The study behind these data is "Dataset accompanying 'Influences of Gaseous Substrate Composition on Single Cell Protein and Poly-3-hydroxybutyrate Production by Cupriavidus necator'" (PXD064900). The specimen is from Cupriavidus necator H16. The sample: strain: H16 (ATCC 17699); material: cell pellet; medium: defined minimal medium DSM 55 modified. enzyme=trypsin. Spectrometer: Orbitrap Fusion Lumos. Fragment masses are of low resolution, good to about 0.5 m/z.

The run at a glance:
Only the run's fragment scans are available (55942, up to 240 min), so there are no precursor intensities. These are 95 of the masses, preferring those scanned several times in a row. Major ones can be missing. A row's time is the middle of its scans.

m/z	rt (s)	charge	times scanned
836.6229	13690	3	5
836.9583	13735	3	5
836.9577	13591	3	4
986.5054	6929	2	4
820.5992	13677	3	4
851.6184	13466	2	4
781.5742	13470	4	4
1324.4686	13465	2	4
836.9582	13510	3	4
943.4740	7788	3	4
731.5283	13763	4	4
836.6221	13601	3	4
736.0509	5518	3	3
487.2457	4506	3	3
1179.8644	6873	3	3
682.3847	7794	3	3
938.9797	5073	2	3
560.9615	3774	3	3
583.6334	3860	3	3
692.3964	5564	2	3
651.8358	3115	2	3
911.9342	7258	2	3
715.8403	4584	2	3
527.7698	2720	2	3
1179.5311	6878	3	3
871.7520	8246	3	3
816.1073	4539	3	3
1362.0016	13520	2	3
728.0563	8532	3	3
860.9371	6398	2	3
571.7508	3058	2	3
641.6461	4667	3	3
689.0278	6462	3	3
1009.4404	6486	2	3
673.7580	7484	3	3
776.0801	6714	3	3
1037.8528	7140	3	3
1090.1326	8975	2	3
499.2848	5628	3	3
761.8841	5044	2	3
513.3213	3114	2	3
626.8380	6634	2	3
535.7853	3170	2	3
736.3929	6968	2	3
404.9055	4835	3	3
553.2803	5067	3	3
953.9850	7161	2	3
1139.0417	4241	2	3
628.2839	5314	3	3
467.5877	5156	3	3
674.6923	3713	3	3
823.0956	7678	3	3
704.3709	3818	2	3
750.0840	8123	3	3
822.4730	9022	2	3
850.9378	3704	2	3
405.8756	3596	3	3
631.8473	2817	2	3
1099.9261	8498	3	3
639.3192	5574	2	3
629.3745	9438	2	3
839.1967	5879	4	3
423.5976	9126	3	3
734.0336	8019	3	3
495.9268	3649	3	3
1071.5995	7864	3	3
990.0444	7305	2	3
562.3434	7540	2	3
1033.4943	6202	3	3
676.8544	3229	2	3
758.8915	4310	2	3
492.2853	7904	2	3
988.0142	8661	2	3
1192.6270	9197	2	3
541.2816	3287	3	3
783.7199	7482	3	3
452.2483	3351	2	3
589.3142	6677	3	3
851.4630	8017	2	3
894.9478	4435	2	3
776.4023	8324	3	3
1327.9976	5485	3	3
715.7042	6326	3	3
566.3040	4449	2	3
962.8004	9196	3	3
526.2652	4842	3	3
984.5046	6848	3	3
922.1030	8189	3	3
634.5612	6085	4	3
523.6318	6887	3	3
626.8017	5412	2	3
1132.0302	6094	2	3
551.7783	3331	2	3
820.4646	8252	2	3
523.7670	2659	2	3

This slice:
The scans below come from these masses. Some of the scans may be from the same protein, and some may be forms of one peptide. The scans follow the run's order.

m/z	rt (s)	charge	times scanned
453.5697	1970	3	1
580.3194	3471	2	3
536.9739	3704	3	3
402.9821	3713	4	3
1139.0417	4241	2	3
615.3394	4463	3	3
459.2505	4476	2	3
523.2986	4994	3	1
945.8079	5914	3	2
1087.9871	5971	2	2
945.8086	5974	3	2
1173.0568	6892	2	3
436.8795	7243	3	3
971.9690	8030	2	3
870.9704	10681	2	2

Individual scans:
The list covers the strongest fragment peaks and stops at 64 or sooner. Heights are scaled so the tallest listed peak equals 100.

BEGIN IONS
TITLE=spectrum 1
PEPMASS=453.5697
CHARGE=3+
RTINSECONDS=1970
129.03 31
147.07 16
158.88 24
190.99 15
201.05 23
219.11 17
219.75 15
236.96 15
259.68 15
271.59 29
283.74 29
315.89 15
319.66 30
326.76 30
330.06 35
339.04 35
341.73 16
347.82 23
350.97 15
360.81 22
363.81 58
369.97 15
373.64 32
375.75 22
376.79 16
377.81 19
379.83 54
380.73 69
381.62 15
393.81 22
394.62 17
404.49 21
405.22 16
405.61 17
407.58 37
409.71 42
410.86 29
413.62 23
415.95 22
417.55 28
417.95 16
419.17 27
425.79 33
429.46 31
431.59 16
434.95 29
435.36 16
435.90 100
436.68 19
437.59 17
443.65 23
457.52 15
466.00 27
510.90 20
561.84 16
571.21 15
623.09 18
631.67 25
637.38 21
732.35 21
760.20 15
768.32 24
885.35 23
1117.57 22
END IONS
Best candidate: no reliable match

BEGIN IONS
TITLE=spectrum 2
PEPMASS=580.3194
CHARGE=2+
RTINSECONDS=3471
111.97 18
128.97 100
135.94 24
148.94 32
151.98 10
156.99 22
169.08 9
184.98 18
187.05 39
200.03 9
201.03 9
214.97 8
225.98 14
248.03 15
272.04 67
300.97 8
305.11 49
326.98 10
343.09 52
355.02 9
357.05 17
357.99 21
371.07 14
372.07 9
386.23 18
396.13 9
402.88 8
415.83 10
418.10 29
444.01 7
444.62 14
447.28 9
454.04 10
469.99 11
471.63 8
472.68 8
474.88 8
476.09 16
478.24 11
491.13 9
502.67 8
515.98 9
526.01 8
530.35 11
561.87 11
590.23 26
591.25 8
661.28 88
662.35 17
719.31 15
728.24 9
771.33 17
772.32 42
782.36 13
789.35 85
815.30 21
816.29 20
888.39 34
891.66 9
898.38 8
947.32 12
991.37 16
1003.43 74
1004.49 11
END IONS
Best candidate: GVDVQATAIGTK - 99%
From: ATP synthase gamma chain (atpG, Q0K5M6)
Fragment matches: a2 (128.97), b2 (156.99), y2 (248.03), b3 (272.04), y3 (305.11), a4 (343.09), b4 (371.07), y4 (418.10), y9^2 (444.62), y10^2 (502.67), y6 (590.23), y6 M+1 (591.25), y7 (661.28), y7 M+1 (662.35), y8-H2O (771.33), y8-NH3 (772.32), y8 (789.35), y9 (888.39), y10 (1003.43), y10 M+1 (1004.49)

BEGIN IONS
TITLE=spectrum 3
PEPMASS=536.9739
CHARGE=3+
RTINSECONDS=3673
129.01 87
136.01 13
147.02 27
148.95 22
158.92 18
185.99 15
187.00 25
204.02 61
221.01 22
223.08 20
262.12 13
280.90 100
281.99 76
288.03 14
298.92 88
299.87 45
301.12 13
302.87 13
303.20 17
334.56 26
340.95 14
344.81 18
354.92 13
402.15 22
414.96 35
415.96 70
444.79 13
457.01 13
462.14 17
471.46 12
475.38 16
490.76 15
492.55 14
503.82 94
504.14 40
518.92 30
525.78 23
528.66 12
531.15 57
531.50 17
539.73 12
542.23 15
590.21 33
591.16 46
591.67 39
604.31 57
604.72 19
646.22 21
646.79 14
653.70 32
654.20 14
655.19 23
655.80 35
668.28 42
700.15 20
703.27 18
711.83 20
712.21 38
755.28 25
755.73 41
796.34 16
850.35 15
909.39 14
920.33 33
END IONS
Best candidate: VSLKNGTLQHEVVGK - 99%
From: Small ribosomal subunit protein uS5 (rpsE, Q0K636)
Fragment matches: y1-H2O (129.01), y1 (147.02), a2 (158.92), y2-H2O (185.99), b2 (187.00), y2 (204.02), y3 (303.20), y6^2 (334.56), y4 (402.15), b9-H2O^2 (462.14), b9^2 (471.46), y14^3 (503.82), b10^2 (539.73), b5 (542.23), y11^2 (591.16), b11^2 (604.31), b12^2 (653.70), y12^2 (655.80), y6 (668.28), y13^2 (712.21), y14^2 (755.73), y7 (796.34), y8 (909.39)

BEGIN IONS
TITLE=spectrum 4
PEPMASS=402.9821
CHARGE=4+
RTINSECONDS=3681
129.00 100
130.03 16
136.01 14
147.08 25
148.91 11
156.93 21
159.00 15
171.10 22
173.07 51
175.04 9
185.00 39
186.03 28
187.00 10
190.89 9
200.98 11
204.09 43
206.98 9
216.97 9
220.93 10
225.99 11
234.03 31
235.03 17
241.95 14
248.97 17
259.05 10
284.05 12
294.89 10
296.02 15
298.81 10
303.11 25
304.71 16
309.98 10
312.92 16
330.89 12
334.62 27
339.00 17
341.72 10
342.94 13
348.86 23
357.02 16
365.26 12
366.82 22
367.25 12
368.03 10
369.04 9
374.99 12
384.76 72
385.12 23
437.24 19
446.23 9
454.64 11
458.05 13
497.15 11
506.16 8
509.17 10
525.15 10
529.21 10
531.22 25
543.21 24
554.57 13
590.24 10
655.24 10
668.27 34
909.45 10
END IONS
Same neutral mass as scan 3, at another charge and at about the same time. Shared peaks include scan 3's y1, y2, y3, y6, y6^2 and y8.
Best candidate: VSLKNGTLQHEVVGK - 99%
From: Small ribosomal subunit protein uS5 (rpsE, Q0K636)
Fragment matches: y1-H2O (129.00), y1 (147.08), a2 (159.00), y2 (204.09), y3 (303.11), y6^2 (334.62), b7-H2O^2 (341.72), y4-NH3 (385.12), y9^2 (506.16), y5 (531.22), y12^2 (655.24), y6 (668.27), y8 (909.45)

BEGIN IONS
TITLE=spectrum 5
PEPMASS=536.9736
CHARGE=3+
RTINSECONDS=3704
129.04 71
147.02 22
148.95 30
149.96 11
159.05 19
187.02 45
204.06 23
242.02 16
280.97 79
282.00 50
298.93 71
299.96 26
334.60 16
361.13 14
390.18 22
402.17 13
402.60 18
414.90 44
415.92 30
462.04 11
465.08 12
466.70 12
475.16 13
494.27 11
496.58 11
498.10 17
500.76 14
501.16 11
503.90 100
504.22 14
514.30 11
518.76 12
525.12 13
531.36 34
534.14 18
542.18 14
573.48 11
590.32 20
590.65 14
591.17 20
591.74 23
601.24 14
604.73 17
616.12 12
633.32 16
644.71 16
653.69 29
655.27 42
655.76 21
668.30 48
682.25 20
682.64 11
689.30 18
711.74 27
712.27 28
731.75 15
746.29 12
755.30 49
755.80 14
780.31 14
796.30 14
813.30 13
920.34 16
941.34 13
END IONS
The same neutral mass as scan 4, at another charge and at about the same time. The peaks in common include scan 4's y1, y2, y6, y6^2 and y12^2.
Best candidate: VSLKNGTLQHEVVGK - 99%
From: Small ribosomal subunit protein uS5 (rpsE, Q0K636)
Fragment matches: y1-H2O (129.04), y1 (147.02), a2 (159.05), b2 (187.02), y2 (204.06), y6^2 (334.60), y4 (402.17), y14^3 (503.90), a5 or y5-NH3 (514.30), y10^2 (534.14), b5 (542.18), y11^2 (591.74), b11^2 (604.73), b12^2 (653.69), y12^2 (655.27), y6 (668.30), y13^2 (711.74), b14^2 (731.75), y14^2 (755.30), y7 (796.30)

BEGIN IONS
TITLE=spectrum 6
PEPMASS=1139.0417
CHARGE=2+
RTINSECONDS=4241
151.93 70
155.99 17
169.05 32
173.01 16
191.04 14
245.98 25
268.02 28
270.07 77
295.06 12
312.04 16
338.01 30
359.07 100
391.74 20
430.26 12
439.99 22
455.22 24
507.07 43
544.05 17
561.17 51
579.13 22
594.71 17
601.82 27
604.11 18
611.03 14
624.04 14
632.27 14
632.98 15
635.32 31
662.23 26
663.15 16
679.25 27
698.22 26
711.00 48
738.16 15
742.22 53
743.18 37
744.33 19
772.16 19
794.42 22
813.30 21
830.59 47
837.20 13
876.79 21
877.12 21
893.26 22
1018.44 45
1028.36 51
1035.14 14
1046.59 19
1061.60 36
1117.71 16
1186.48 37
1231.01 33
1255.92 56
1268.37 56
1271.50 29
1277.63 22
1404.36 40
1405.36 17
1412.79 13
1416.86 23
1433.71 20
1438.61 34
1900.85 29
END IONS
Best candidate: SASGPNGGGSTPPGGSPVAPTNAPATA - 90%
From: ATP-dependent zinc metalloprotease FtsH (ftsH, Q0K8Y5)
Fragment matches: y2-H2O (173.01), y2 (191.04), b3 (245.98), y4 (359.07), y5 (430.26), y6 (544.05), b8-NH3 (611.03), y8 (742.22), b10 (772.16), y9 (813.30), b16 (1268.37), y16 (1404.36), y16 M+1 (1405.36), b23-H2O (1900.85)

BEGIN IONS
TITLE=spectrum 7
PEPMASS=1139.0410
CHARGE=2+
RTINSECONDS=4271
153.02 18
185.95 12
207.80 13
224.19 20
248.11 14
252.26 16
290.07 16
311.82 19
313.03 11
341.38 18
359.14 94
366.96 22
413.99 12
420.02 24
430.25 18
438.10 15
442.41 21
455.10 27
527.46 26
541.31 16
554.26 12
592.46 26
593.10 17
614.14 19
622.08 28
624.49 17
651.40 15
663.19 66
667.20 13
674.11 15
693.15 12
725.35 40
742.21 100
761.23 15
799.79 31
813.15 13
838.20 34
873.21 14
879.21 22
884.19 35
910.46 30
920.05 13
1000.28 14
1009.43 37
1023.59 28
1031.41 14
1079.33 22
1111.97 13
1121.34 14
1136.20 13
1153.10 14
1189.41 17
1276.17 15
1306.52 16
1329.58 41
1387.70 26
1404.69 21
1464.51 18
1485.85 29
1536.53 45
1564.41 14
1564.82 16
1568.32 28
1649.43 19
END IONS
The same precursor as scan 6. Recurring here: that scan's y4, y5, y8, y9 and y16.
Best candidate: SASGPNGGGSTPPGGSPVAPTNAPATA - 90%
From: ATP-dependent zinc metalloprotease FtsH (ftsH, Q0K8Y5)
Fragment matches: y4 (359.14), y5 (430.25), b7-NH3 (554.26), b9-H2O (667.20), y8-NH3 (725.35), y8 (742.21), y9 (813.15), b11 (873.21), y11 (1009.43), y16-NH3 (1387.70), y16 (1404.69), b18 (1464.51)

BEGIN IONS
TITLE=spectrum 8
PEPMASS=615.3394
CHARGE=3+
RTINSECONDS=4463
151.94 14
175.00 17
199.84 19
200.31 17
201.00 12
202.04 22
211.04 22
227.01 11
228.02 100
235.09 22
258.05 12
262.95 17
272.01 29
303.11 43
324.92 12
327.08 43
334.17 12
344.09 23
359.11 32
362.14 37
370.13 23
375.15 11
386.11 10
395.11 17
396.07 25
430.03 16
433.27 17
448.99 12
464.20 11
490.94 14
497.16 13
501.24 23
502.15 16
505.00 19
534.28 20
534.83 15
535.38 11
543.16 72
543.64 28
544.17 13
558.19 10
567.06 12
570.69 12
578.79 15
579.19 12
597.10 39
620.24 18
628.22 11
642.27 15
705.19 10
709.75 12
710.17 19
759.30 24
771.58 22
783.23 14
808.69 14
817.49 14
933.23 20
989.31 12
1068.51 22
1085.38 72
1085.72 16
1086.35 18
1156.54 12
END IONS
Best candidate: VQVVYVAPGNGGTALDKR - 99%
From: Phosphoribosylamine--glycine ligase (purD, Q0KD60)
Fragment matches: y1 (175.00), b2-NH3 (211.04), b2 (228.02), y2 (303.11), b3 (327.08), y11^2 (543.64), y12^2 (578.79), y13^2 (628.22), y14^2 (709.75), b7 or y15^2 (759.30), b16^2 (771.58), y8 (817.49), y11 (1085.38), y12 (1156.54)

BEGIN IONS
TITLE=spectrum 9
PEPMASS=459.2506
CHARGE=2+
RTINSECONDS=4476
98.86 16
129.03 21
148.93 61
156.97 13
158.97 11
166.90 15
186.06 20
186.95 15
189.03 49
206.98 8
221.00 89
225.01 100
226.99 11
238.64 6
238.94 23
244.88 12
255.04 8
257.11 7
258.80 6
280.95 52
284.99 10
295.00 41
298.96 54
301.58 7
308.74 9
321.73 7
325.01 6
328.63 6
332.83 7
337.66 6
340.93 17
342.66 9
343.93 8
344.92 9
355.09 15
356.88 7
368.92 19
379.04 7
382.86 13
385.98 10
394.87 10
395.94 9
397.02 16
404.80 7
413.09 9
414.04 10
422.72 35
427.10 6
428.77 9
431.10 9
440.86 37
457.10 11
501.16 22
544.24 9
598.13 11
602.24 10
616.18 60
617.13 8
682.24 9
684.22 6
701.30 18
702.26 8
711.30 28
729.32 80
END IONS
Best candidate: GKSVEDILG - 75%
From: Small ribosomal subunit protein uS5 (rpsE, Q0K636), if the peptide is right
Fragment matches: b2 (186.06), y2 (189.03), b3-H2O (255.04), b4-NH3 (355.09), b5 (501.16), b6-H2O (598.13), b6 (616.18), b6 M+1 (617.13), a7 (701.30), b7-H2O (711.30), b7 (729.32)

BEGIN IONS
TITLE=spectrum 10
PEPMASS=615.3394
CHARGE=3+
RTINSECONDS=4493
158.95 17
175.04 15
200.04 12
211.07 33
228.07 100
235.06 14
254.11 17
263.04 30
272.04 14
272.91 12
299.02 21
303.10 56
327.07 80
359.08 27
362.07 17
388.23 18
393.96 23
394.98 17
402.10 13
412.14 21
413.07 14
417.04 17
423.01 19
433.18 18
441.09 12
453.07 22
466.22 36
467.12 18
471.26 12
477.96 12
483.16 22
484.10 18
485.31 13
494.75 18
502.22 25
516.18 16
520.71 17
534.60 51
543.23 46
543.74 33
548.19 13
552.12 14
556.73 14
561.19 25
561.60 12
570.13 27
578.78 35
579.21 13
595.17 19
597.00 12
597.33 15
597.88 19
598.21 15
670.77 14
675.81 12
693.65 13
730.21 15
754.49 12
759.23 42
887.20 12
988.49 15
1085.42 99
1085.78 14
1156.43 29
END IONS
The same precursor as scan 8. The peaks in common include scan 8's b2, b3, y1, y2, y11, y11^2, y12 and y12^2.
Best candidate: VQVVYVAPGNGGTALDKR - 90%
From: Phosphoribosylamine--glycine ligase (purD, Q0KD60)
Fragment matches: y1 (175.04), a2 (200.04), b2 (228.07), a3 (299.02), y2 (303.10), b3 (327.07), y9^2 (466.22), y10^2 (494.75), y11^2 (543.23), a5 (561.19), y12^2 (578.78), b7 or y15^2 (759.23), y10 (988.49), y11 (1085.42), y12 (1156.43)

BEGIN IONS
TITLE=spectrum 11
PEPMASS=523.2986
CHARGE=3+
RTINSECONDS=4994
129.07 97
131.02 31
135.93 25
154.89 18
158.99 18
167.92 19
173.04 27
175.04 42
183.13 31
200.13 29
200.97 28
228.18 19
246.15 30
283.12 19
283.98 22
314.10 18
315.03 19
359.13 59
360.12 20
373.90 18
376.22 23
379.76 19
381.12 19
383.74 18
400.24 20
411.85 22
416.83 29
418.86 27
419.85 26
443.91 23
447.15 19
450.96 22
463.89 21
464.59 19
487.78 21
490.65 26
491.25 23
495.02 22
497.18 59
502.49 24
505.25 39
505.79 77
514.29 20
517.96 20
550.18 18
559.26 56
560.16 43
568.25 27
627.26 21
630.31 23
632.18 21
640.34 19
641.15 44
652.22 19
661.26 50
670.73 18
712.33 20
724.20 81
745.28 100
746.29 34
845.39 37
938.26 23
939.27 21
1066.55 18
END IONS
Best candidate: KVPIGNDVDASIIAR - 99%
From: ATP-dependent zinc metalloprotease FtsH (ftsH, Q0K8Y5)
Fragment matches: y1 (175.04), a2 (200.13), b2 (228.18), y2 (246.15), y3 (359.13), y3 M+1 (360.12), b10^2 (505.25), y5 (559.26), y6 (630.31), y13^2 (670.73), b7 (724.20), y7 (745.28), y7 M+1 (746.29)

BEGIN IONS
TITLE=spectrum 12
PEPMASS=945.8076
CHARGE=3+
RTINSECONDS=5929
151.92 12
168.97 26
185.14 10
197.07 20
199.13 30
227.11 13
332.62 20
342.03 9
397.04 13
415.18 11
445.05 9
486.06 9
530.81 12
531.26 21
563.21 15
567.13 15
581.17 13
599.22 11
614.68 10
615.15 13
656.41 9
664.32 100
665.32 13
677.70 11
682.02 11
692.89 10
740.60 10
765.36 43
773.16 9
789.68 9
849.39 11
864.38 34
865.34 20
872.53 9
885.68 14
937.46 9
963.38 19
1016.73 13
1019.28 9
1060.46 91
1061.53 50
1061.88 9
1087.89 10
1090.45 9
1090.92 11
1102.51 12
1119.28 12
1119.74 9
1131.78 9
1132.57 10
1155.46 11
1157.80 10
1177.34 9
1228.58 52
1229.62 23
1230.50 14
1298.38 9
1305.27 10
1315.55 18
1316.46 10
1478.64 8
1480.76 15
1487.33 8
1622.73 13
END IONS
Best candidate: LLDADAGPNTGGM(+15.99)GAYSPAPVVTPALHAR - 99%
From: Phosphoribosylamine--glycine ligase (purD, Q0KD60)
Fragment matches: a2 (199.13), b2 (227.11), y6^2 (332.62), b3 (342.03), y5 (567.13), b6-H2O (581.17), b6 (599.22), y6 (664.32), y6 M+1 (665.32), y7 (765.36), y8 (864.38), y8 M+1 (865.34), y9 (963.38), y10 (1060.46), y10 M+1 (1061.53), y22^2 (1090.92), y23^2 (1119.28), y11 (1131.78), y12 (1228.58), y12 M+1 (1229.62), y27^2 (1305.27), y13 (1315.55), y13 M+1 (1316.46), y14 (1478.64)

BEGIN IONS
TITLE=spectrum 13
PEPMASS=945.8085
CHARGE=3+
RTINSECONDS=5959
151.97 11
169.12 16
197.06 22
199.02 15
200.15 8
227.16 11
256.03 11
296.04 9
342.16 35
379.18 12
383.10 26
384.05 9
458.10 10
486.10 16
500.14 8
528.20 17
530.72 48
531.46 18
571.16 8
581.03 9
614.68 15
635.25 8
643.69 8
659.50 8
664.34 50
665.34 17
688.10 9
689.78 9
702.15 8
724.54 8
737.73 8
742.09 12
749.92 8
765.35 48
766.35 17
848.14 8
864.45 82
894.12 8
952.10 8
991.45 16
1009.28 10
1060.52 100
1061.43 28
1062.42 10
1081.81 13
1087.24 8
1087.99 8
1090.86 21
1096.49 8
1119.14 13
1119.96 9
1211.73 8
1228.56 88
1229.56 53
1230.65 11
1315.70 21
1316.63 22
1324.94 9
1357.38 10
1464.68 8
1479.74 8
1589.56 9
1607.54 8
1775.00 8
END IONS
Same precursor as scan 12. Recurring here: that scan's y6, y7, y8, y10, y12, y13, y22^2 and y23^2.
Best candidate: LLDADAGPNTGGM(+15.99)GAYSPAPVVTPALHAR - 99%
From: Phosphoribosylamine--glycine ligase (purD, Q0KD60)
Fragment matches: b2 (227.16), b3 (342.16), y3 (383.10), y3 M+1 (384.05), a5 (500.14), b5 (528.20), y10^2 (530.72), a6 (571.16), b14-H2O^2 or b14-NH3^2 (635.25), b14^2 (643.69), y6 (664.34), y6 M+1 (665.34), y7 (765.35), y7 M+1 (766.35), y8 (864.45), y10 (1060.52), y10 M+1 (1061.43), y22^2 (1090.86), y23^2 (1119.14), y12 (1228.56), y13 (1315.70), b17 (1607.54)

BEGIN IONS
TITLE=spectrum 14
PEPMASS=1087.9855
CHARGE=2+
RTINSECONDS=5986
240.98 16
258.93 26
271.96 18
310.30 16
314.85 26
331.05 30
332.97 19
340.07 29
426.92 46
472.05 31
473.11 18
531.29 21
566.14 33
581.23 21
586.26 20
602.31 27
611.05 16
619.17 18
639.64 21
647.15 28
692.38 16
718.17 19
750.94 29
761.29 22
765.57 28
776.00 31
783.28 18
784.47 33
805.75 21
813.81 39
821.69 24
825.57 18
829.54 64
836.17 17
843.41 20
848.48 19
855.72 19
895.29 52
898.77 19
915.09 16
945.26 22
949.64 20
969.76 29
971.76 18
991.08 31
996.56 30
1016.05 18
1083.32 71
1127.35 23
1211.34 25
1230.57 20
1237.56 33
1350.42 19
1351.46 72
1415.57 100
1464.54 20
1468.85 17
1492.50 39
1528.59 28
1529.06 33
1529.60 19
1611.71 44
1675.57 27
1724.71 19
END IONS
Best candidate: AAEEVFLNAM(+15.99)STGASNDFER - 99%
From: ATP-dependent zinc metalloprotease FtsH (ftsH, Q0K8Y5)
Fragment matches: b3 (271.96), a5 (472.05), y4 (566.14), a6 (619.17), b6 (647.15), y8 (895.29), b9 (945.26), y9 (996.56), y10 (1083.32), y11 (1230.57), y13 (1415.57), y14 (1528.59), y15 (1675.57), b17 (1724.71)

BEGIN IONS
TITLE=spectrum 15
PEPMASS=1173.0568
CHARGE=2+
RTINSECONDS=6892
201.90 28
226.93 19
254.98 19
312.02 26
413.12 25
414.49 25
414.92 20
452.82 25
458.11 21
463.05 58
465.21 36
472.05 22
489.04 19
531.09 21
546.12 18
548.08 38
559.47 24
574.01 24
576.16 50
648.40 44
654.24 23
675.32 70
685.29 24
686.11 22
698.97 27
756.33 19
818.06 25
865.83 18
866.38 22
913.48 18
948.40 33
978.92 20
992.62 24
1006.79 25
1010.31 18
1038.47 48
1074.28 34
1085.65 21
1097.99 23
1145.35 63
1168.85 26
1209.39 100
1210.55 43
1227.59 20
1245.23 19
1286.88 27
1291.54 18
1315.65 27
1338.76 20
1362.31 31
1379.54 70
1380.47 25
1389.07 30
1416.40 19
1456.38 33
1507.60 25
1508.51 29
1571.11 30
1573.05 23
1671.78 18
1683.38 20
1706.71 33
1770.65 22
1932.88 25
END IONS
Best candidate: YVEALVYQAVAENM(+15.99)ASEQSAR - 90%
From: ATP synthase gamma chain (atpG, Q0K5M6)
Fragment matches: b4 (463.05), b5 (576.16), b6 (675.32), b8-H2O (948.40), y11 (1209.39), y11 M+1 (1210.55), y12-NH3 (1291.54), y13 (1379.54), y13 M+1 (1380.47), y14 (1507.60), y14 M+1 (1508.51)

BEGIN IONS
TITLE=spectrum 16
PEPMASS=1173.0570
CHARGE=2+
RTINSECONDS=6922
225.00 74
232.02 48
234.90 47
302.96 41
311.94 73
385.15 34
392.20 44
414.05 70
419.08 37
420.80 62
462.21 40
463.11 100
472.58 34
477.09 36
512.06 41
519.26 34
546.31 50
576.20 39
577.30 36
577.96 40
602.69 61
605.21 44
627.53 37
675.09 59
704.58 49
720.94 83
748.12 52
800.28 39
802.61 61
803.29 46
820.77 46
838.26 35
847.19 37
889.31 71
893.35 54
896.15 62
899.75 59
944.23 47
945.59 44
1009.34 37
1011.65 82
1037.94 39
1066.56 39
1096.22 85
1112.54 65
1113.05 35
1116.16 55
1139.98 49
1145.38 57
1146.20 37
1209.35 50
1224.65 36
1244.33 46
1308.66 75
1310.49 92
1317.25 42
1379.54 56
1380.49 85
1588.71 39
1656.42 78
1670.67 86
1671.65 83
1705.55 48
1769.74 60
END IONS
The same precursor as scan 15. Shared peaks include that scan's b4, b5, y11 and y13.
Best candidate: YVEALVYQAVAENM(+15.99)ASEQSAR - 99%
From: ATP synthase gamma chain (atpG, Q0K5M6)
Fragment matches: b3 (392.20), b4 (463.11), b5 (576.20), y11^2 (605.21), b7 (838.26), y9 (1009.34), y11 (1209.35), y12 (1308.66), y13 (1379.54), y15 (1670.67), y15 M+1 (1671.65), y16 (1769.74)

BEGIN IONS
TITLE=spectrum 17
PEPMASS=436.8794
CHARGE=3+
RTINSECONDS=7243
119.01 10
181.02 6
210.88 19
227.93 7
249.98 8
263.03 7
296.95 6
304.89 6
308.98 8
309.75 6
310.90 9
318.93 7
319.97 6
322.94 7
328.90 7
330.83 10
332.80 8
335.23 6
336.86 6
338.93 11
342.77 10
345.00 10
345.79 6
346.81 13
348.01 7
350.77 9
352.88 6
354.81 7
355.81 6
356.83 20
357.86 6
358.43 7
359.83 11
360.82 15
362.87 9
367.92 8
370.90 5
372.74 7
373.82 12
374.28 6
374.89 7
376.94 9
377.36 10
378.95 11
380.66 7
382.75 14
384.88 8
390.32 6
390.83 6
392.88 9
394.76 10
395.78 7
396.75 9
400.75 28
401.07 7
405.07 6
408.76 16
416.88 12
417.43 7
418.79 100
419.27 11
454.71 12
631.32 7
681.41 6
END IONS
Best candidate: none found

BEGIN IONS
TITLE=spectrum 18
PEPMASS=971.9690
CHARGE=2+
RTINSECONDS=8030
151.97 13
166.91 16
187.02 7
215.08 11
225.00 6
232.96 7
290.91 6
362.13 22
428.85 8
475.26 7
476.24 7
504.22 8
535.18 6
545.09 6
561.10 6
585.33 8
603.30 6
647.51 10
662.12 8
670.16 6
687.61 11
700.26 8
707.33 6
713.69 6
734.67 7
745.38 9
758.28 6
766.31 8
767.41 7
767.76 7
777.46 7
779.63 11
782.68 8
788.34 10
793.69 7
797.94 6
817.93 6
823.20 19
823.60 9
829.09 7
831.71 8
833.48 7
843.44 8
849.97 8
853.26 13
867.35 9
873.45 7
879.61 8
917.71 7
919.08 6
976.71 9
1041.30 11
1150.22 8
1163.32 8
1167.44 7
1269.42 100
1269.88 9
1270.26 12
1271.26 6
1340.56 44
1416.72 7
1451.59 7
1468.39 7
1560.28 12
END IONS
Best candidate: TLFLQAPSFDGFDGGAGSR - 90%
From: Hopanoid biosynthesis associated radical SAM protein HpnJ (hpnJ, Q0JZ70)
Fragment matches: a2 (187.02), b2 (215.08), b3 (362.13), b4 (475.26), y6 (504.22), b5-H2O (585.33), b5 (603.30), y8 (766.31), y9 (823.20), y13 (1269.42), y14 (1340.56), y15-NH3 (1451.59)

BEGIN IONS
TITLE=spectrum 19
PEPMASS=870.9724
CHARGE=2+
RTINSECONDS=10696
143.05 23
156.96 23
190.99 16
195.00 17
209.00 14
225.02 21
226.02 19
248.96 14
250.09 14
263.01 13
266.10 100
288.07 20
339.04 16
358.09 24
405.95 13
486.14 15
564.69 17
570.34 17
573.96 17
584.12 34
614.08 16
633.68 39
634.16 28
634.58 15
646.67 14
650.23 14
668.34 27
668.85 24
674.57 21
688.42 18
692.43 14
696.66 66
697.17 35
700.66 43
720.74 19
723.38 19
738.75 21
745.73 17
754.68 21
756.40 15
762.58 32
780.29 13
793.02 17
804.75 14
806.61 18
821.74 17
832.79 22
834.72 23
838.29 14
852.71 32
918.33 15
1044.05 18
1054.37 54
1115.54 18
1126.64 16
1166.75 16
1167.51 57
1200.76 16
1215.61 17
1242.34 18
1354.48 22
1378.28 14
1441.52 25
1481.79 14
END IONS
Best candidate: not identified

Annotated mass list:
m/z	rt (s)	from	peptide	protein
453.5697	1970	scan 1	unlabelled	-
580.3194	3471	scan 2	GVDVQATAIGTK	atpG
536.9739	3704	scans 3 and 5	VSLKNGTLQHEVVGK	rpsE
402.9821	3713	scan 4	VSLKNGTLQHEVVGK	rpsE
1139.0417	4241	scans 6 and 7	SASGPNGGGSTPPGGSPVAPTNAPATA	ftsH
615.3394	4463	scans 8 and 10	VQVVYVAPGNGGTALDKR	purD
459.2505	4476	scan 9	GKSVEDILG (uncertain)	rpsE, if the peptide is right
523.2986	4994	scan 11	KVPIGNDVDASIIAR	ftsH
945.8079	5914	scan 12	LLDADAGPNTGGM(+15.99)GAYSPAPVVTPALHAR	purD
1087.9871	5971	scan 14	AAEEVFLNAM(+15.99)STGASNDFER	ftsH
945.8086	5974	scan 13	LLDADAGPNTGGM(+15.99)GAYSPAPVVTPALHAR	purD
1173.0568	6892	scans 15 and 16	YVEALVYQAVAENM(+15.99)ASEQSAR	atpG
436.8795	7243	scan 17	unlabelled	-
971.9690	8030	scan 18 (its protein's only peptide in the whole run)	TLFLQAPSFDGFDGGAGSR	hpnJ (rests on one peptide)
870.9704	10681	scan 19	unlabelled	-

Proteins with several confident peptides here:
- Scans 2, 15 and 16: 2 peptides of ATP synthase gamma chain (atpG, Q0K5M6). These scans cover residues 110-121 and 227-247 of its 291 residues.
- Scans 6, 7, 11 and 14: 3 peptides of ATP-dependent zinc metalloprotease FtsH (ftsH, Q0K8Y5). These scans cover residues 339-353, 476-495 and 601-627 of its 627 residues.
- Scans 8, 10, 12 and 13: 2 peptides of Phosphoribosylamine--glycine ligase (purD, Q0KD60). These scans cover residues 25-42 and 216-244 of its 422 residues.